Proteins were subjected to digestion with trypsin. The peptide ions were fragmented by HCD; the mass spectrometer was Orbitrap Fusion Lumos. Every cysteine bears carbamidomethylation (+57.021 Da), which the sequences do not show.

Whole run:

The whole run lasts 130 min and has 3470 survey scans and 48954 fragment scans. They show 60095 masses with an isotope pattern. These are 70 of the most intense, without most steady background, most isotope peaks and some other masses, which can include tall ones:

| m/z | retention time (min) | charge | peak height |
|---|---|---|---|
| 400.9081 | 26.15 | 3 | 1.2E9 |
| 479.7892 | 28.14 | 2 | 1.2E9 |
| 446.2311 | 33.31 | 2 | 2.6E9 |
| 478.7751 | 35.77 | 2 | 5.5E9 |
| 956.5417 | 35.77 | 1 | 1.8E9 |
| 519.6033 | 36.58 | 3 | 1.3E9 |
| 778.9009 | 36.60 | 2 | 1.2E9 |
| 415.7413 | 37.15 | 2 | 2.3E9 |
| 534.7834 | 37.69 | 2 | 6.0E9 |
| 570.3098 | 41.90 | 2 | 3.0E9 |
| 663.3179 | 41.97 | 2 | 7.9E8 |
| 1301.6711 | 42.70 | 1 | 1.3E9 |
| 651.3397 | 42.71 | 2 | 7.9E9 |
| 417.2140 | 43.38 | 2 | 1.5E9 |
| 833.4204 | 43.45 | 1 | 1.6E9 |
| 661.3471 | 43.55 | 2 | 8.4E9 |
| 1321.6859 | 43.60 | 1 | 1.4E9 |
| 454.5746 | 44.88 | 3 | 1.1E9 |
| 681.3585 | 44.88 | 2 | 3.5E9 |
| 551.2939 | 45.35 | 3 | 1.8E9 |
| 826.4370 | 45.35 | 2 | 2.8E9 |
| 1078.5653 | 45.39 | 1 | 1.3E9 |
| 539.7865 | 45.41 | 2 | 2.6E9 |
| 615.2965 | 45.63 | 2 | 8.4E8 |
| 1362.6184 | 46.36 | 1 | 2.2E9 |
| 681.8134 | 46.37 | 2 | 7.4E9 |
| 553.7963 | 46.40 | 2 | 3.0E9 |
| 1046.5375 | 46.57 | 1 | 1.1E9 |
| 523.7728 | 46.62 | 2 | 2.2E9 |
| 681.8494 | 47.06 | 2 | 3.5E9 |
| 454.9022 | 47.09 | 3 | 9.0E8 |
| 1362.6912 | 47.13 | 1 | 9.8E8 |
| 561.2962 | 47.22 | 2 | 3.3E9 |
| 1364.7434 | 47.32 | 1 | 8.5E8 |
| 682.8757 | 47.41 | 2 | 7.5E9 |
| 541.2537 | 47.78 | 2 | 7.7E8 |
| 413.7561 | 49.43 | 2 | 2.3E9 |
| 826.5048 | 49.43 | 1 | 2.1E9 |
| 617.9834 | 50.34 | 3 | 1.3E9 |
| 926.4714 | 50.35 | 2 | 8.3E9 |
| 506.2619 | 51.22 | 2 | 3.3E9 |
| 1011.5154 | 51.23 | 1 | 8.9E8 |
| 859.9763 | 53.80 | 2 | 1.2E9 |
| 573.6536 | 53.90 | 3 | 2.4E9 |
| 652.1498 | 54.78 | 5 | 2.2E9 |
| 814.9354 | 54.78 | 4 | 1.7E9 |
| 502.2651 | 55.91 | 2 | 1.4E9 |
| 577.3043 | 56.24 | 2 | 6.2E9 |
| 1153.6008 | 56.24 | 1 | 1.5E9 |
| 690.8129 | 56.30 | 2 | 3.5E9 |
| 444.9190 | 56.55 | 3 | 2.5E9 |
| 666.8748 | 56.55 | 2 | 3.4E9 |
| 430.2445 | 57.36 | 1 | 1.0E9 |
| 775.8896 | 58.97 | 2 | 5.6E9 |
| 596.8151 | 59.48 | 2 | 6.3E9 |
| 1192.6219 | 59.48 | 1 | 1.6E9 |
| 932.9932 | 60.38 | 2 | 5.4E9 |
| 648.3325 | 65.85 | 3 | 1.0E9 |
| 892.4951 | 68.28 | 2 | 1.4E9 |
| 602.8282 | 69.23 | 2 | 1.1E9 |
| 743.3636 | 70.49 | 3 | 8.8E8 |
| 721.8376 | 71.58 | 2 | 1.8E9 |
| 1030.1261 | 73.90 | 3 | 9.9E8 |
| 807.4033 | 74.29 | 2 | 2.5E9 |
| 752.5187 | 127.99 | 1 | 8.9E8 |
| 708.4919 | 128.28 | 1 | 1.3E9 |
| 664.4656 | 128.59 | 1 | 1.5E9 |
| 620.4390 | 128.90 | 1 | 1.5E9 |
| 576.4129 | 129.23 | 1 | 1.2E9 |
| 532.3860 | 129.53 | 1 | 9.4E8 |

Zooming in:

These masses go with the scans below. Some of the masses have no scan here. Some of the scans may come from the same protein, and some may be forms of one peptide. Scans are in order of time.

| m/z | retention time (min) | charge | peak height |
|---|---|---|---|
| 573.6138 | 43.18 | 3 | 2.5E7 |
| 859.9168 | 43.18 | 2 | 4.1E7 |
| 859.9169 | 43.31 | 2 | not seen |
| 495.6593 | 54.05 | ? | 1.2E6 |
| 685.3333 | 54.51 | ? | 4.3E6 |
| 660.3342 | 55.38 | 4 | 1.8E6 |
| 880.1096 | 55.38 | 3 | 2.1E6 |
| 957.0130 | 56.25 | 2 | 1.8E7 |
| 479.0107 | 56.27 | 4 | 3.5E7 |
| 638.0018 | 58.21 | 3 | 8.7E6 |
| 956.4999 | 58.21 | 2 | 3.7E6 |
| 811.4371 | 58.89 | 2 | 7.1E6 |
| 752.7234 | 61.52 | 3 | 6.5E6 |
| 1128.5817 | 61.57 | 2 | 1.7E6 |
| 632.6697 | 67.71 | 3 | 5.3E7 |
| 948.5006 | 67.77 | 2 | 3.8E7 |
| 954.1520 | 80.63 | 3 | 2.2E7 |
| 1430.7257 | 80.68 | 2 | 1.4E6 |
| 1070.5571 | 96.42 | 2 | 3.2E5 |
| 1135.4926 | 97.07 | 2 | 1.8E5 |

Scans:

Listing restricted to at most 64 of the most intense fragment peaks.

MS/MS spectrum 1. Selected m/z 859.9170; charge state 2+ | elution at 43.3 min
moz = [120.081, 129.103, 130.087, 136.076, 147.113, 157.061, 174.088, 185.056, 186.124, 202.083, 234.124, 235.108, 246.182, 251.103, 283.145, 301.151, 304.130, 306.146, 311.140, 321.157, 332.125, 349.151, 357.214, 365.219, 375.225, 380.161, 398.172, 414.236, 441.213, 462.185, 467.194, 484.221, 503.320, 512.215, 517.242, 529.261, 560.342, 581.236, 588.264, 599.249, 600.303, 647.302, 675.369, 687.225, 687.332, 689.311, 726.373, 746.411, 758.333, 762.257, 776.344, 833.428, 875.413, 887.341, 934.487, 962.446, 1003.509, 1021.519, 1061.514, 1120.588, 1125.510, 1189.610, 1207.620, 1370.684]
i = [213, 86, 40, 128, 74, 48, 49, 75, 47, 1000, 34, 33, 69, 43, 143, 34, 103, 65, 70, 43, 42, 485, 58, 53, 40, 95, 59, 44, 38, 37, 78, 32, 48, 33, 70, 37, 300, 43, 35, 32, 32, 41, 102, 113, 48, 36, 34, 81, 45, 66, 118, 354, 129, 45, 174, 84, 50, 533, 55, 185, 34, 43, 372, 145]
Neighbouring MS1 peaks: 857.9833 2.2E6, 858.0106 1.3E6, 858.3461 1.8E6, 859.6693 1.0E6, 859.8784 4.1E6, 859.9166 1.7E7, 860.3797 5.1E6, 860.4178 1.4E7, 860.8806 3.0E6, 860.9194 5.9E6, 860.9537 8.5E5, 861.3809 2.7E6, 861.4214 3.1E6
Assigned peaks:
- 147.113: y1 +K
- 246.182: y2 +V
- 375.225: y3 +E
- 503.320: y4 +K
- 560.342: y5 +G
- 675.369: y6 +D
- 746.411: y7 +A
- 934.487: y9 +TS
- 1021.519: y10 +S
- 1120.588: y11 +V
- 1207.620: y12 +S
- 1370.684: y13 +Y
- 202.083: b2 +SN
- 349.151: b3 +F
- 512.215: b4 +Y
- 599.249: b5 +S
- 129.103: y1-H2O
- 130.087: y1-NH3
- 357.214: y3-H2O
- 1003.509: y10-H2O
- 1189.610: y12-H2O
- 185.056: b2-NH3
- 332.125: b3-NH3
- 581.236: b5-H2O
- 174.088: a2
- 321.157: a3
- 484.221: a4
- 186.124: internal GK
- 251.103: internal YS
- 283.145: internal FY-CO
- 301.151: internal DGK
- 311.140: internal FY
- 380.161: internal FYS-H2O
- 398.172: internal FYS
- 414.236: internal GKEV
- 120.081: imm(F)
- 136.076: imm(Y)
Best candidate: SNFYSVSTSADGKEVK (very strong, 99%)

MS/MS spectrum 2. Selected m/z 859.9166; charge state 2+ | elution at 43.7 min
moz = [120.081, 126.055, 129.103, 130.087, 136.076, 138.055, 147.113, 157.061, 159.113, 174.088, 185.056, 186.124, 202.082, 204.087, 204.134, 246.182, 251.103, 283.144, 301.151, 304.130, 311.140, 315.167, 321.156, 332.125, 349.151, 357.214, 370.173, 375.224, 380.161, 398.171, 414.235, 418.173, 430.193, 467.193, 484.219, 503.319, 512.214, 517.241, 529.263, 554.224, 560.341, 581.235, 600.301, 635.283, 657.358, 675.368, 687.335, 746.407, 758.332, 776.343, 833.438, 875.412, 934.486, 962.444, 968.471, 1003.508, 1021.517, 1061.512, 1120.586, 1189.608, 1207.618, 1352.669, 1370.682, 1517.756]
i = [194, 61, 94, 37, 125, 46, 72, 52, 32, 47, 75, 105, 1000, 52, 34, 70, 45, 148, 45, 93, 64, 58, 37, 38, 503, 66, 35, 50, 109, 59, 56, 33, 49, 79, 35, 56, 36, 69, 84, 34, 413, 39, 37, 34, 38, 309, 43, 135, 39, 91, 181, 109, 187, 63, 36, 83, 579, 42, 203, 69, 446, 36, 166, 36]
Same precursor as scan 1 and at about the same time. The peaks in common include that scan's y5, y6, y7, y9, y10, y11, y12 and y13.
Assigned peaks:
- 147.113: y1 +K
- 246.182: y2 +V
- 375.224: y3 +E
- 503.319: y4 +K
- 560.341: y5 +G
- 675.368: y6 +D
- 746.407: y7 +A
- 833.438: y8 +S
- 934.486: y9 +T
- 1021.517: y10 +S
- 1120.586: y11 +V
- 1207.618: y12 +S
- 1370.682: y13 +Y
- 1517.756: y14 +F
- 202.082: b2 +SN
- 349.151: b3 +F
- 512.214: b4 +Y
- 129.103: y1-H2O
- 130.087: y1-NH3
- 357.214: y3-H2O
- 657.358: y6-H2O
- 1003.508: y10-H2O
- 1189.608: y12-H2O
- 1352.669: y13-H2O
- 185.056: b2-NH3
- 332.125: b3-NH3
- 581.235: b5-H2O
- 174.088: a2
- 321.156: a3
- 484.219: a4
- 186.124: internal GK
- 251.103: internal YS
- 283.144: internal FY-CO
- 301.151: internal DGK
- 311.140: internal FY
- 315.167: internal GKE
- 380.161: internal FYS-H2O
- 398.171: internal FYS
- 414.235: internal GKEV
- 430.193: internal DGKE
- 120.081: imm(F)
- 136.076: imm(Y)
Best candidate: SNFYSVSTSADGKEVK (very strong, 99%)

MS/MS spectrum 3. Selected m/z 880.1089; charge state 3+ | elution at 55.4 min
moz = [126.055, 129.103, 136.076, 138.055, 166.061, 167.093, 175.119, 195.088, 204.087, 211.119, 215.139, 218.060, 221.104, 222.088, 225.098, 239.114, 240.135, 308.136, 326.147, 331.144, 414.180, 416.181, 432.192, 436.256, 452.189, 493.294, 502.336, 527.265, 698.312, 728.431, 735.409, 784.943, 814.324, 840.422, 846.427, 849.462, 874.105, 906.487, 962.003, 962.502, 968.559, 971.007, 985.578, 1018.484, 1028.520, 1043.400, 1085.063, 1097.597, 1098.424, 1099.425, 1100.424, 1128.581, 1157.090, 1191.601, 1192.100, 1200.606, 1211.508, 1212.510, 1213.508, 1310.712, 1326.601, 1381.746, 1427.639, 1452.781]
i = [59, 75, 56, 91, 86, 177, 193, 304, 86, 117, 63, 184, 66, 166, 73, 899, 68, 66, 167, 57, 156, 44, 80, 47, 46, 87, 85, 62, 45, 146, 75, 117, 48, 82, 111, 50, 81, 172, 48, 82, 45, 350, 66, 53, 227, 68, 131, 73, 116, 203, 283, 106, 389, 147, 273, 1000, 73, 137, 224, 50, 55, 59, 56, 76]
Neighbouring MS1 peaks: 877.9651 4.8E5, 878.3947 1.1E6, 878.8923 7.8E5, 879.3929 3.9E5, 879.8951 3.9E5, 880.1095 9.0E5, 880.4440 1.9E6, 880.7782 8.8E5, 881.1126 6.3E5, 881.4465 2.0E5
Assigned peaks:
- 175.119: y1 +R
- 502.336: y4 +LIT
- 728.431: y6 +PE
- 985.578: y8 +TR
- 493.294: y8++
- 735.409: y13++
- 784.943: y14++ +V
- 849.462: y15++ +E
- 906.487: y16++ +N
- 971.007: y17++ +E
- 1028.520: y18++ +D
- 1085.063: y19++ +L
- 1128.581: y20++ +S
- 1157.090: y21++ +G
- 1200.606: y22++ +S
- 846.427: y23+++ +H
- 239.114: b2 +TH
- 326.147: b3 +S
- 698.312: b7
- 414.180: b8++ +E
- 968.559: y8-NH3
- 1097.597: y9-NH3
- 1310.712: y11-NH3
- 1381.746: y12-NH3
- 1452.781: y13-NH3
- 962.003: y17-H2O++
- 962.502: y17-NH3++
- 1191.601: y22-H2O++
- 1192.100: y22-NH3++
- 221.104: b2-H2O
- 308.136: b3-H2O
- 452.189: b5-H2O
- 211.119: a2
- 874.105: precursor-H2O+++
- 215.139: internal IT
- 225.098: internal HS
Best candidate: THSGSLDENEVAANVETRPELITR (very strong, 99%)

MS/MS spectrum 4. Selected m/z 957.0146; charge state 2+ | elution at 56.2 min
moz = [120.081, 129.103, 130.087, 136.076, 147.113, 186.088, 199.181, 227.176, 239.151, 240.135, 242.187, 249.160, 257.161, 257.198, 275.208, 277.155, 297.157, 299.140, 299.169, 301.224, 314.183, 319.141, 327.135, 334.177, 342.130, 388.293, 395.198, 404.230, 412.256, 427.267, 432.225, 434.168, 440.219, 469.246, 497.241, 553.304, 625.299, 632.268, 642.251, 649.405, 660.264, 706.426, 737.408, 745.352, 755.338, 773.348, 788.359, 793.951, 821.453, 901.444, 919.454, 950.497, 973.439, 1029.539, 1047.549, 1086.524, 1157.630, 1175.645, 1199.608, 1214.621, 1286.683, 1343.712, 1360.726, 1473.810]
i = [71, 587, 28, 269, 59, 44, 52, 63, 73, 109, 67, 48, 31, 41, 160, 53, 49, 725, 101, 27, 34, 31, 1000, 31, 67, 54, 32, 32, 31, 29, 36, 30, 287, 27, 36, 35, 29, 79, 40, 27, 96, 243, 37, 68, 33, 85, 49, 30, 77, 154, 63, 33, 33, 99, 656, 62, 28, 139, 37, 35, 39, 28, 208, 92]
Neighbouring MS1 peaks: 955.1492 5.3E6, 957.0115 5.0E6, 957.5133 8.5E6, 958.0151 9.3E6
Assigned peaks:
- 147.113: y1 +K
- 275.208: y2 +K
- 388.293: y3 +L
- 649.405: y6 +GGF
- 706.426: y7 +G
- 821.453: y8 +D
- 950.497: y9 +E
- 1047.549: y10 +P
- 1175.645: y11 +K
- 1360.726: y13 +GQ
- 1473.810: y14 +L
- 737.408: y14++
- 793.951: y15++ +I
- 327.135: b2 +YY
- 440.219: b3 +I
- 553.304: b4 +L
- 129.103: y1-H2O
- 130.087: y1-NH3
- 257.198: y2-H2O
- 1029.539: y10-H2O
- 1157.630: y11-H2O
- 1286.683: y12-NH3
- 299.140: a2
- 186.088: internal GQ
- 199.181: internal IL-CO
- 227.176: internal IL
- 242.187: internal LK
- 249.160: internal YI-CO
- 257.161: internal QK
- 277.155: internal YI
- 314.183: internal GQK
- 319.141: internal GGGF
- 342.130: internal PED
- 412.256: internal ILGQ
- 427.267: internal LGQK
- 120.081: imm(F)
- 136.076: imm(Y)
Best candidate: YYILGQKPEDGGGFLKK (very strong, 99%)

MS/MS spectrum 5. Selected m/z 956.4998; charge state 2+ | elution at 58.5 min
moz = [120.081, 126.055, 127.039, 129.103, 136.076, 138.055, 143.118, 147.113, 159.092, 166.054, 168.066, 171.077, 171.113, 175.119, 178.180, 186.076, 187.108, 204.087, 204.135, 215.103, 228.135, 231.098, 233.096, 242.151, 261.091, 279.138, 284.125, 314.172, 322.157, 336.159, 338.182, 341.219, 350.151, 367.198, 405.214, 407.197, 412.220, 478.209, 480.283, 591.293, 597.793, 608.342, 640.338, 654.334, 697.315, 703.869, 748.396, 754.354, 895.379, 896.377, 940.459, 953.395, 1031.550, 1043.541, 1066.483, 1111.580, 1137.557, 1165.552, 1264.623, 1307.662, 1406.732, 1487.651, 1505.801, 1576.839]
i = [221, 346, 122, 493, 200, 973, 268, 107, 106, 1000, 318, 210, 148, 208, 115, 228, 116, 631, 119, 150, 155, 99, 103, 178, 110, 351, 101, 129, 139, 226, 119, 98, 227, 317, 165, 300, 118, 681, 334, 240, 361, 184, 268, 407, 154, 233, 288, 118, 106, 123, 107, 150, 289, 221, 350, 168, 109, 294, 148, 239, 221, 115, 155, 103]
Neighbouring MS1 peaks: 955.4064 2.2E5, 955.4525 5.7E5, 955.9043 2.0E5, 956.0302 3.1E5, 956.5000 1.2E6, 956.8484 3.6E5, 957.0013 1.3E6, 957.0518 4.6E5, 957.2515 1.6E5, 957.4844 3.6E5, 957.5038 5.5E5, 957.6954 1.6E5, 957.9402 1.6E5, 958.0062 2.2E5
Assigned peaks:
- 166.054: y1 +M[Oxidation]
- 279.138: y2 +L
- 336.159: y3 +G
- 407.197: y4 +A
- 1137.557: b11
- 597.793: b12++ +G
- 1307.662: b13 +L
- 654.334: b13++
- 1406.732: b14 +V
- 703.869: b14++
- 1505.801: b15 +V
- 1576.839: b16 +A
- 608.342: b6-H2O
- 228.135: internal VAG
- 242.151: internal AGL
- 341.219: internal AGLV
Best candidate: KLPETGTHDSAGLVVAGLM[Oxidation] (strong, 90%)

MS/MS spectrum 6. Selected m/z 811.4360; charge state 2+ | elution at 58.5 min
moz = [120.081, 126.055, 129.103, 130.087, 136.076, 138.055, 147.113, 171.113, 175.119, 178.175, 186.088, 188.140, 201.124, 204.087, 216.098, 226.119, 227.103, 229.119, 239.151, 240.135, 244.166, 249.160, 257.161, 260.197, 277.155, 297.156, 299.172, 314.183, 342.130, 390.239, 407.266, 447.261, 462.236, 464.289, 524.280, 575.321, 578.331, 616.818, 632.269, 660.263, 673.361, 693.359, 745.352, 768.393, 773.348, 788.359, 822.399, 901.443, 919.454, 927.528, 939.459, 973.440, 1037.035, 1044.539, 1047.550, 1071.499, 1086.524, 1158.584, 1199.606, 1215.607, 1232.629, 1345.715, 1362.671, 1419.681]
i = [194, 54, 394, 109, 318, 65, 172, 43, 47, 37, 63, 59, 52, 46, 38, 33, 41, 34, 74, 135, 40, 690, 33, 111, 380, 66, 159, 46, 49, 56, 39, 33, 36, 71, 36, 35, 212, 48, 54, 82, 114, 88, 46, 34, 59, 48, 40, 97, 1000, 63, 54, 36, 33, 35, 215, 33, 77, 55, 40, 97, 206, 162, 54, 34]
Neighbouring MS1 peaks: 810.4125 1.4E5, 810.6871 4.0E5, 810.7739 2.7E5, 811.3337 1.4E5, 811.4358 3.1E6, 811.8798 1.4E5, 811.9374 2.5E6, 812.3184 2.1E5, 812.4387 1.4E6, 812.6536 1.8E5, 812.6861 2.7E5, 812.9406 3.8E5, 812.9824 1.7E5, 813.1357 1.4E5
Assigned peaks:
- 147.113: y1 +K
- 260.197: y2 +L
- 407.266: y3 +F
- 464.289: y4 +G
- 578.331: y6 +GG
- 693.359: y7 +D
- 822.399: y8 +E
- 919.454: y9 +P
- 1047.550: y10 +K
- 524.280: y10++
- 1232.629: y12 +GQ
- 616.818: y12++
- 1345.715: y13 +L
- 673.361: y13++
- 277.155: b2 +YI
- 390.239: b3 +L
- 447.261: b4 +G
- 575.321: b5 +Q
- 1044.539: b9
- 1158.584: b11 +GG
- 1215.607: b12 +G
- 1362.671: b13 +F
- 129.103: y1-H2O
- 130.087: y1-NH3
- 901.443: y9-H2O
- 249.160: a2
- 171.113: internal LG
- 186.088: internal GQ
- 227.103: internal PE
- 257.161: internal QK
- 299.172: internal LGQ
- 314.183: internal GQK
- 342.130: internal PED
- 120.081: imm(F)
- 136.076: imm(Y)
Best candidate: YILGQKPEDGGGFLK (very strong, 99%)

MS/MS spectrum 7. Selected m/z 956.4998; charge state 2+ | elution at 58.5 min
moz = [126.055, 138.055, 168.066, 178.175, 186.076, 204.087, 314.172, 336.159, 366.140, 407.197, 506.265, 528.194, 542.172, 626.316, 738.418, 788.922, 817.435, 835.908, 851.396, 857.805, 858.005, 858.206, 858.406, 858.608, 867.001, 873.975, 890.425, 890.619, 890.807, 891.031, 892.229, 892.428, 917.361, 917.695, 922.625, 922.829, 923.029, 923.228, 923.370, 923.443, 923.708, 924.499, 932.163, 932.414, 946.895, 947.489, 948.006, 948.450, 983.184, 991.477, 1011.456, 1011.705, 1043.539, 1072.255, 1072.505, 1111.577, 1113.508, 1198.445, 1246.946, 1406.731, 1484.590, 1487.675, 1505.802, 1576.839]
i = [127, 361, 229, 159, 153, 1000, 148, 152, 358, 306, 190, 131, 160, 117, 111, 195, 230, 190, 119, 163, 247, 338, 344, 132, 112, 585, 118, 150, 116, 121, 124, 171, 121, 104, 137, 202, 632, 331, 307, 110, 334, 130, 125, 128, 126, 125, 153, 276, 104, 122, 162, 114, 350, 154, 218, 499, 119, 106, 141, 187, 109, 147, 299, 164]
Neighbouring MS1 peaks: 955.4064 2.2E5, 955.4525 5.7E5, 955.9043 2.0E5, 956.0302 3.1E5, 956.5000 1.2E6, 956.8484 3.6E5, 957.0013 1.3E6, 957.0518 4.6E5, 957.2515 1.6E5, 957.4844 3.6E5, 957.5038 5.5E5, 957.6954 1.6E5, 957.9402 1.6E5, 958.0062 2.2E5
The same precursor as scan 5 and at about the same time. The peaks in common include that scan's b14, b15, b16, y3 and y4.
Assigned peaks:
- 336.159: y3 +GLM[Oxidation]
- 407.197: y4 +A
- 506.265: y5 +V
- 835.908: y17++
- 1406.731: b14
- 1505.802: b15 +V
- 1576.839: b16 +A
- 788.922: b16++
- 817.435: b17++ +G
- 873.975: b18++ +L
- 924.499: precursor-CH4SO++
- 947.489: precursor-H2O++
Best candidate: KLPETGTHDSAGLVVAGLM[Oxidation] (strong, 85%); else something unlisted (very weak, 15%)

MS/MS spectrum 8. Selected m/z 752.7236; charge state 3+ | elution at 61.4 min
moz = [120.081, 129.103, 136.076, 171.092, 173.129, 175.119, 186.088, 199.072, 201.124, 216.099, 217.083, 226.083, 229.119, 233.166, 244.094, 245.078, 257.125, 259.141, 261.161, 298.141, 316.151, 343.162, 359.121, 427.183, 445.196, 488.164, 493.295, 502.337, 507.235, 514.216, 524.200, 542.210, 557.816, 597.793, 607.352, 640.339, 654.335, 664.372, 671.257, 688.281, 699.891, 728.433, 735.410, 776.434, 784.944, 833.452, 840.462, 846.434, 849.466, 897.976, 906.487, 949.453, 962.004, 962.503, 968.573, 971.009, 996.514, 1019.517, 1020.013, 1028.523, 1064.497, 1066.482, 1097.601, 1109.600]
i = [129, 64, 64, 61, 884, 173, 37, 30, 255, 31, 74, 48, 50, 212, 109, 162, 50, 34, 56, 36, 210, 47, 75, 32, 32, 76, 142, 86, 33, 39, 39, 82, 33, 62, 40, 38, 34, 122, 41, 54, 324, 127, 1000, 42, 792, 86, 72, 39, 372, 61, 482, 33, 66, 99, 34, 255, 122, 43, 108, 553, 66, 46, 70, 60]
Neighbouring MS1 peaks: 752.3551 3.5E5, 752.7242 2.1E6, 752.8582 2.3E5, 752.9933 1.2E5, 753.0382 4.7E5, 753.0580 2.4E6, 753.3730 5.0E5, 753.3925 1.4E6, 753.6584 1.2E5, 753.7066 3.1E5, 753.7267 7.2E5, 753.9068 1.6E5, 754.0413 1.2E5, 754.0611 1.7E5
Relative to scan 3, this peptide measures about 382.16 Da lighter. The peaks in common include scan 3's y6, y8++, y13++, y14++, y15++, y16++, y17++ and y18++. Shifted by that mass: that scan's b7 to 316.151 (b3 here).
Assigned peaks:
- 175.119: y1 +R
- 502.337: y4 +LIT
- 728.433: y6 +PE
- 493.295: y8++ +TR
- 557.816: y9++ +E
- 607.352: y10++ +V
- 664.372: y11++ +N
- 699.891: y12++ +A
- 735.410: y13++ +A
- 784.944: y14++ +V
- 849.466: y15++ +E
- 906.487: y16++ +N
- 971.009: y17++ +E
- 1028.523: y18++ +D
- 201.124: b2 +SL
- 316.151: b3 +D
- 445.196: b4 +E
- 688.281: b6 +NE
- 259.141: y2-NH3
- 1097.601: y9-NH3
- 776.434: y14-NH3++
- 840.462: y15-H2O++
- 897.976: y16-NH3++
- 962.004: y17-H2O++
- 962.503: y17-NH3++
- 1019.517: y18-H2O++
- 1020.013: y18-NH3++
- 298.141: b3-H2O
- 427.183: b4-H2O
- 542.210: b5-NH3
- 671.257: b6-NH3
- 173.129: a2
- 186.088: internal AN
- 216.099: internal EN-CO
- 217.083: internal DE-CO
- 226.083: internal EN-H2O
- 229.119: internal LD
- 244.094: internal EN
- 245.078: internal DE
- 257.125: internal AAN
- 343.162: internal NEV
- 359.121: internal DEN
- 488.164: internal DENE
Best candidate: SLDENEVAANVETRPELITR (very strong, 99%)

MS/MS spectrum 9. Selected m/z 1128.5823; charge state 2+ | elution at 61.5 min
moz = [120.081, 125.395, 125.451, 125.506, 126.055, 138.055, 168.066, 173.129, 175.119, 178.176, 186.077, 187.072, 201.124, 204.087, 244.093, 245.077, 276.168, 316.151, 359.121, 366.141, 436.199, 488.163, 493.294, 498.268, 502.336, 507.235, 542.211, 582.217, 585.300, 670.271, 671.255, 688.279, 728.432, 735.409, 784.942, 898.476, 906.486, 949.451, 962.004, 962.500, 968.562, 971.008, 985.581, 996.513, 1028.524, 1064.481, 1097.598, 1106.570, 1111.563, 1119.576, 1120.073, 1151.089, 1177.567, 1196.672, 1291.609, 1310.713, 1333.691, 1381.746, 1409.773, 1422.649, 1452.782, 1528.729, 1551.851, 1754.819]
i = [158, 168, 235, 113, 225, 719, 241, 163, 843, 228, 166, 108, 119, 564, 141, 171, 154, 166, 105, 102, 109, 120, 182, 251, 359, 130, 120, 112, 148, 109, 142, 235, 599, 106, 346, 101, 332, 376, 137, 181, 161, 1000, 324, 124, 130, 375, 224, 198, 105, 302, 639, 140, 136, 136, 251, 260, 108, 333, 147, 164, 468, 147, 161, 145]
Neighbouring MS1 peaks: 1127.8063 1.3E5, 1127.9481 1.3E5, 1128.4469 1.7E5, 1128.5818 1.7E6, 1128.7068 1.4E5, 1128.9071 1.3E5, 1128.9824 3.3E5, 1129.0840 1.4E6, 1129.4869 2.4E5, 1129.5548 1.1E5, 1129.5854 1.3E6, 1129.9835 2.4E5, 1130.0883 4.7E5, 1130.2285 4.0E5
The same neutral mass as scan 8, at another charge and at about the same time. Shared peaks include that scan's y1, y4, y6, y13++, y14++, y16++, y17++ and y18++.
Assigned peaks:
- 175.119: y1 +R
- 276.168: y2 +T
- 502.336: y4 +LI
- 728.432: y6 +PE
- 985.581: y8 +TR
- 735.409: y13++
- 784.942: y14++ +V
- 906.486: y16++ +NE
- 971.008: y17++ +E
- 1028.524: y18++ +D
- 201.124: b2 +SL
- 316.151: b3 +D
- 688.279: b6 +ENE
- 1528.729: b14
- 1754.819: b16 +PE
- 968.562: y8-NH3
- 1097.598: y9-NH3
- 1196.672: y10-NH3
- 1310.713: y11-NH3
- 1381.746: y12-NH3
- 1452.782: y13-NH3
- 1551.851: y14-NH3
- 962.004: y17-H2O++
- 962.500: y17-NH3++
- 542.211: b5-NH3
- 670.271: b6-H2O
- 671.255: b6-NH3
- 173.129: a2
- 1119.576: precursor-H2O++
- 1120.073: precursor-NH3++
- 244.093: internal EN
- 245.077: internal DE
- 359.121: internal DEN
- 488.163: internal DENE
Best candidate: SLDENEVAANVETRPELITR (very strong, 99%)

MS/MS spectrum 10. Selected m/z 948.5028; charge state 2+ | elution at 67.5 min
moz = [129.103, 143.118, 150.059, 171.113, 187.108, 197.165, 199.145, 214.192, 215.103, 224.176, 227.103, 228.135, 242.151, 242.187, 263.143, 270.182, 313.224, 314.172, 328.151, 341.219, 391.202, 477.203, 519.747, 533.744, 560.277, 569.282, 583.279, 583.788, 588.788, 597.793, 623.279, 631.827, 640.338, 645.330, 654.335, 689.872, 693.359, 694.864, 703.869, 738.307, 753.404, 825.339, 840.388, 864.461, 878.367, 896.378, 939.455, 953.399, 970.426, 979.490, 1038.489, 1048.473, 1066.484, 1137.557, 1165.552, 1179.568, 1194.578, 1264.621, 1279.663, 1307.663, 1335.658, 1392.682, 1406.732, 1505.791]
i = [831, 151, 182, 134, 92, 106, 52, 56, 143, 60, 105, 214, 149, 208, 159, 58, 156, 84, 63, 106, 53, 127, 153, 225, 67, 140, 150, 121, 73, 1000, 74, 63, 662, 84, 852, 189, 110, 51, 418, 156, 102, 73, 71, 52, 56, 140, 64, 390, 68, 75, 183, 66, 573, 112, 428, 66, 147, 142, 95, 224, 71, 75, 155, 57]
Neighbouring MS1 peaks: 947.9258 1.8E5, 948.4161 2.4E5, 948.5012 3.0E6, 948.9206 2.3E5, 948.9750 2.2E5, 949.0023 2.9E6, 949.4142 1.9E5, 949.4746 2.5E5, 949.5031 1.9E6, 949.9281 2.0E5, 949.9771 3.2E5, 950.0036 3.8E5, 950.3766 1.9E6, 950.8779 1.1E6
Compared with scan 5, the neutral mass is about 15.99 Da lighter. The peaks in common include scan 5's b11, b12++, b13, b13++, b14, b14++ and b15. Moved by the same mass: scan 5's y1 to 150.059, y2 to 263.143, y4 to 391.202.
Assigned peaks:
- 150.059: y1 +M
- 263.143: y2 +L
- 391.202: y4 +AG
- 242.187: b2 +KL
- 864.461: b8
- 979.490: b9 +D
- 1137.557: b11 +SA
- 569.282: b11++
- 1194.578: b12 +G
- 597.793: b12++
- 1307.663: b13 +L
- 654.335: b13++
- 1406.732: b14 +V
- 703.869: b14++
- 1505.791: b15 +V
- 753.404: b15++
- 224.176: b2-H2O
- 560.277: b11-H2O++
- 588.788: b12-H2O++
- 645.330: b13-H2O++
- 694.864: b14-H2O++
- 214.192: a2
- 1279.663: a13
- 228.135: internal VAG
- 242.151: internal AGL
- 270.182: internal GLV
- 328.151: internal PET
- 341.219: internal AGLV
- 623.279: internal PETGTH
Best candidate: KLPETGTHDSAGLVVAGLM (very strong, 99%)

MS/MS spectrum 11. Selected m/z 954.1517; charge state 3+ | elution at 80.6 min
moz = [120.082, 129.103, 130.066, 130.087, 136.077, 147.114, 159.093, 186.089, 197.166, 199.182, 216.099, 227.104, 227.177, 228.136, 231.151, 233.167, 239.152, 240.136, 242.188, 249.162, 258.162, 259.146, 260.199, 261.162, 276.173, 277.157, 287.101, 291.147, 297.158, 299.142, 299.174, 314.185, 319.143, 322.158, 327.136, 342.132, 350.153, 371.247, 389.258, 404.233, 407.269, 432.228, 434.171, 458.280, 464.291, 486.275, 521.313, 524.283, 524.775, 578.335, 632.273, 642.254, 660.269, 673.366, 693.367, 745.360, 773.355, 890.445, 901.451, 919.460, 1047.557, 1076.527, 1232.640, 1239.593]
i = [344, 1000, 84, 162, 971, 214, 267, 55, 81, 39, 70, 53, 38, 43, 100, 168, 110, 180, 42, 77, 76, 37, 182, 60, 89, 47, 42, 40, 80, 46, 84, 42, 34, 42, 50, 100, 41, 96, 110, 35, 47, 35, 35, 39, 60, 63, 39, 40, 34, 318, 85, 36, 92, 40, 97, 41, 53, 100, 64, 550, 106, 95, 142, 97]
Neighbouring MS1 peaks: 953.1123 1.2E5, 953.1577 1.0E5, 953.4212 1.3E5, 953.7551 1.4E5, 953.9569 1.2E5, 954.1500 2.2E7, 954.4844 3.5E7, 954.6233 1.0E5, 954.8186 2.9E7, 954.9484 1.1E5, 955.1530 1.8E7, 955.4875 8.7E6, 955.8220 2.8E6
Relative to scan 6, the neutral mass is about 1238.58 Da heavier. The peaks in common include scan 6's y4, y6, y7, y9, y10, y10++, y12 and y13++.
Assigned peaks:
- 147.114: y1 +K
- 260.199: y2 +L
- 407.269: y3 +F
- 464.291: y4 +G
- 521.313: y5 +G
- 261.162: y5++
- 578.335: y6 +G
- 693.367: y7 +D
- 919.460: y9 +PE
- 1047.557: y10 +K
- 524.283: y10++
- 1232.640: y12 +GQ
- 673.366: y13++ +L
- 276.173: b2 +KF
- 389.258: b3 +L
- 890.445: b8
- 1076.527: b9 +W
- 1239.593: b10 +Y
- 129.103: y1-H2O
- 130.087: y1-NH3
- 242.188: y2-H2O
- 901.451: y9-H2O
- 258.162: b2-H2O
- 259.146: b2-NH3
- 371.247: b3-H2O
- 486.275: b4-NH3
- 186.089: internal GQ
- 199.182: internal IL-CO
- 216.099: internal NT
- 227.104: internal PE
- 227.177: internal IL
- 228.136: internal LN
- 249.162: internal YI-CO
- 277.157: internal YI
- 287.101: internal NGD
- 299.142: internal YY-CO
- 299.174: internal LGQ
- 314.185: internal GQK
- 319.143: internal GGGF
- 322.158: internal WY-CO
- 327.136: internal YY
- 342.132: internal PED
- 350.153: internal WY
- 120.082: imm(F)
- 136.077: imm(Y)
- 159.093: imm(W)
Best candidate: KFLNTNGDWYYILGQKPEDGGGFLK (very strong, 99%)

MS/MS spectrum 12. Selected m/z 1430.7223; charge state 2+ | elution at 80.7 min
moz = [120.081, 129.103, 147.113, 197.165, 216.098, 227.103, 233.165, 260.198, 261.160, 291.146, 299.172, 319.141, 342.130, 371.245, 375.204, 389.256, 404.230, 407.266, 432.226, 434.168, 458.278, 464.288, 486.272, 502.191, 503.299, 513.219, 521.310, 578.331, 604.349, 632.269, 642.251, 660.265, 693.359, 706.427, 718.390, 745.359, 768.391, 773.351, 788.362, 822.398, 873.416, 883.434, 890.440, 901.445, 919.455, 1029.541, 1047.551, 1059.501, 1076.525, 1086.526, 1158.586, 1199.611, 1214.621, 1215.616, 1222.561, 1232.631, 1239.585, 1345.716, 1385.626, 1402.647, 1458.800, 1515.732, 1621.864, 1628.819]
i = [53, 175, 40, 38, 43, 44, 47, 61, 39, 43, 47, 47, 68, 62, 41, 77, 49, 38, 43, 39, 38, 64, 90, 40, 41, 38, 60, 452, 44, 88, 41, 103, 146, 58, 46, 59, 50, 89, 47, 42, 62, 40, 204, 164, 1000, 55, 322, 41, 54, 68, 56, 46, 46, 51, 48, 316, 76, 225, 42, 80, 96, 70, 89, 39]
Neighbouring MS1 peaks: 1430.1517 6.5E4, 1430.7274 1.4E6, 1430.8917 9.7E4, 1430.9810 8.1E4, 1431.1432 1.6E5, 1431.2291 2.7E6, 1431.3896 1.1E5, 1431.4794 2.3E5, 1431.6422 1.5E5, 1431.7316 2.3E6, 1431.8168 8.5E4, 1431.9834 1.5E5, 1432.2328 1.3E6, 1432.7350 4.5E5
The same neutral mass as scan 11, at another charge and at about the same time. Shared peaks include that scan's y3, y4, y5, y6, y7, y9, y10 and y12.
Assigned peaks:
- 147.113: y1 +K
- 260.198: y2 +L
- 407.266: y3 +F
- 464.288: y4 +G
- 521.310: y5 +G
- 578.331: y6 +G
- 693.359: y7 +D
- 822.398: y8 +E
- 919.455: y9 +P
- 1047.551: y10 +K
- 1232.631: y12 +GQ
- 1345.716: y13 +L
- 1458.800: y14 +I
- 1621.864: y15 +Y
- 389.256: b3 +KFL
- 503.299: b4 +N
- 604.349: b5 +T
- 718.390: b6 +N
- 890.440: b8 +GD
- 1076.525: b9 +W
- 1239.585: b10 +Y
- 1402.647: b11 +Y
- 1515.732: b12 +I
- 1628.819: b13 +L
- 129.103: y1-H2O
- 901.445: y9-H2O
- 1029.541: y10-H2O
- 1158.586: y11-NH3
- 1214.621: y12-H2O
- 371.245: b3-H2O
- 486.272: b4-NH3
- 873.416: b8-NH3
- 1059.501: b9-NH3
- 1222.561: b10-NH3
- 1385.626: b11-NH3
- 216.098: internal NT
- 227.103: internal PE
- 233.165: internal FL-CO
- 261.160: internal FL
- 299.172: internal LGQ
- 319.141: internal GGGF
- 342.130: internal PED
- 375.204: internal FLN
- 513.219: internal WYY
- 120.081: imm(F)
- 1215.616: y12-H2O iso1
Best candidate: KFLNTNGDWYYILGQKPEDGGGFLK (very strong, 99%)

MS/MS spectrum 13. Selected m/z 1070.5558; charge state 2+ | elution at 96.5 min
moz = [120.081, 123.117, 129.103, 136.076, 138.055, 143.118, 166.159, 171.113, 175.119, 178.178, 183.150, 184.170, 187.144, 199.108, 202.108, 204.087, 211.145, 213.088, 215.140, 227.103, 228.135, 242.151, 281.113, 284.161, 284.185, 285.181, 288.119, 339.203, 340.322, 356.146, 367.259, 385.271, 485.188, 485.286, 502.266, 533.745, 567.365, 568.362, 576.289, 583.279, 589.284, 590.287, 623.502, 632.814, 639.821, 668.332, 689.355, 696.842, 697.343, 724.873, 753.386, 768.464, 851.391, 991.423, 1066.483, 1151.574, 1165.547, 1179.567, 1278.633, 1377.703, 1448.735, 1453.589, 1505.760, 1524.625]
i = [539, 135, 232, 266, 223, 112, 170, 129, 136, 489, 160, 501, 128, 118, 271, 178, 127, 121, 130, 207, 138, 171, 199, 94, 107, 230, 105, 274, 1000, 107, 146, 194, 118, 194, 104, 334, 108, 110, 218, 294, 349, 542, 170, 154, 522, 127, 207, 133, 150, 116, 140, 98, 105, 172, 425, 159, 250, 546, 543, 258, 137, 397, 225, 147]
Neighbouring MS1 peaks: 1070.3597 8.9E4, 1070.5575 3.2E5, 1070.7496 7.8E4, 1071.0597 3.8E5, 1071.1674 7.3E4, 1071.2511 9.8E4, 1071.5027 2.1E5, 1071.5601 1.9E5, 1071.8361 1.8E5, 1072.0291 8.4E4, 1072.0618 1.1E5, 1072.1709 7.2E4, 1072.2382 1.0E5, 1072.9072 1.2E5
Assigned peaks:
- 211.145: b2 +LP
- 851.391: b8
- 1066.483: b11 +SAG
- 533.745: b11++
- 1179.567: b12 +L
- 590.287: b12++
- 1278.633: b13 +V
- 639.821: b13++
- 1377.703: b14 +V
- 689.355: b14++
- 1448.735: b15 +A
- 724.873: b15++
- 1505.760: b16 +G
- 753.386: b16++
- 183.150: a2
- 1151.574: a12
- 228.135: internal VAG
- 242.151: internal AGL
- 288.119: internal ETG
Best candidate: LPETGTHDSAGLVVAGLMSTLA (strong, 90%)

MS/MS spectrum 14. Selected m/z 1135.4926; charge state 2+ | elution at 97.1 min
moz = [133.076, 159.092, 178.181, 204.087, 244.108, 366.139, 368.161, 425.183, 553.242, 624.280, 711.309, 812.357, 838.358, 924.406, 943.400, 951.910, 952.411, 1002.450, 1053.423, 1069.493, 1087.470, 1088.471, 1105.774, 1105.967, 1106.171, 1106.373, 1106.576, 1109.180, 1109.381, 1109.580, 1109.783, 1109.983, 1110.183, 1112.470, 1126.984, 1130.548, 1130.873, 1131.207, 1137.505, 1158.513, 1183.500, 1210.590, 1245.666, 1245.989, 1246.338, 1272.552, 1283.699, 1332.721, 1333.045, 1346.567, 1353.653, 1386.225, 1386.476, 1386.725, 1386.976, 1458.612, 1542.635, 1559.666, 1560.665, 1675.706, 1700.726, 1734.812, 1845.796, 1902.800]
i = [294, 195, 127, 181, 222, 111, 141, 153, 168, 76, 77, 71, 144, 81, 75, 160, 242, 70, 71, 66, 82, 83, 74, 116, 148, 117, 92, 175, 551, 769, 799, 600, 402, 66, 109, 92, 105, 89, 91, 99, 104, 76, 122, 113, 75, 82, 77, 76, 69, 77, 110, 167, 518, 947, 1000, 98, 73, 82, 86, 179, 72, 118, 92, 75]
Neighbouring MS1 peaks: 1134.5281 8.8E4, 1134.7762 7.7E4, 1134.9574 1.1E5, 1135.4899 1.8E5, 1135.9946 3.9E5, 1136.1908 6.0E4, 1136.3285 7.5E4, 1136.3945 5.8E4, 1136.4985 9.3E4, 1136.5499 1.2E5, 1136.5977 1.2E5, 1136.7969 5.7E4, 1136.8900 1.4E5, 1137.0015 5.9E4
Assigned peaks:
- 368.161: y2 +WY
- 425.183: y3 +G
- 553.242: y4 +Q
- 624.280: y5 +A
- 711.309: y6 +S
- 812.357: y7 +T
- 1112.470: y10 +NDA
- 1183.500: y11 +A
- 1346.567: y12 +Y
- 924.406: b8
- 1087.470: b9 +Y
- 1158.513: b10 +A
- 1272.552: b11 +N
- 1458.612: b13 +DA
- 1559.666: b14 +T
- 1845.796: b17 +SAQ
- 1902.800: b18 +G
- 1542.635: b14-NH3
- 1126.984: precursor-NH3++
- 159.092: imm(W)
- 1088.471: b9 iso1
- 1560.665: b14 iso1
Best candidate: IFNFGTDEYANDATSAQGWY (very strong, 99%)

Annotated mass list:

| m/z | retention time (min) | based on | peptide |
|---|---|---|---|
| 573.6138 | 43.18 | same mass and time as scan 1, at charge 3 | SNFYSVSTSADGKEVK |
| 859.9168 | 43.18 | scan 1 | SNFYSVSTSADGKEVK |
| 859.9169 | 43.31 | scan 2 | SNFYSVSTSADGKEVK |
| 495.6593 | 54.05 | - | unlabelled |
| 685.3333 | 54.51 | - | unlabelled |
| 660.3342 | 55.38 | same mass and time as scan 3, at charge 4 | THSGSLDENEVAANVETRPELITR |
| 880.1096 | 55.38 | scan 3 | THSGSLDENEVAANVETRPELITR |
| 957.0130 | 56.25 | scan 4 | YYILGQKPEDGGGFLKK |
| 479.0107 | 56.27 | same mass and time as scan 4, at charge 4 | YYILGQKPEDGGGFLKK |
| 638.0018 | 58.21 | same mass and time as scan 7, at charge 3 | KLPETGTHDSAGLVVAGLM[Oxidation] |
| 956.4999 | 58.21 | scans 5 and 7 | KLPETGTHDSAGLVVAGLM[Oxidation] |
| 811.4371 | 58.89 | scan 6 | YILGQKPEDGGGFLK |
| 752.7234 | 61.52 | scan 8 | SLDENEVAANVETRPELITR |
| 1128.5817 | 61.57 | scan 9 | SLDENEVAANVETRPELITR |
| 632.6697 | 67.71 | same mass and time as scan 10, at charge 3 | KLPETGTHDSAGLVVAGLM |
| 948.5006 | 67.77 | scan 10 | KLPETGTHDSAGLVVAGLM |
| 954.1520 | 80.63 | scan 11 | KFLNTNGDWYYILGQKPEDGGGFLK |
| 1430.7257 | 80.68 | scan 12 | KFLNTNGDWYYILGQKPEDGGGFLK |
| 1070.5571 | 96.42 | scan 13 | LPETGTHDSAGLVVAGLMSTLA |
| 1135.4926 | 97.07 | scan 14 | IFNFGTDEYANDATSAQGWY |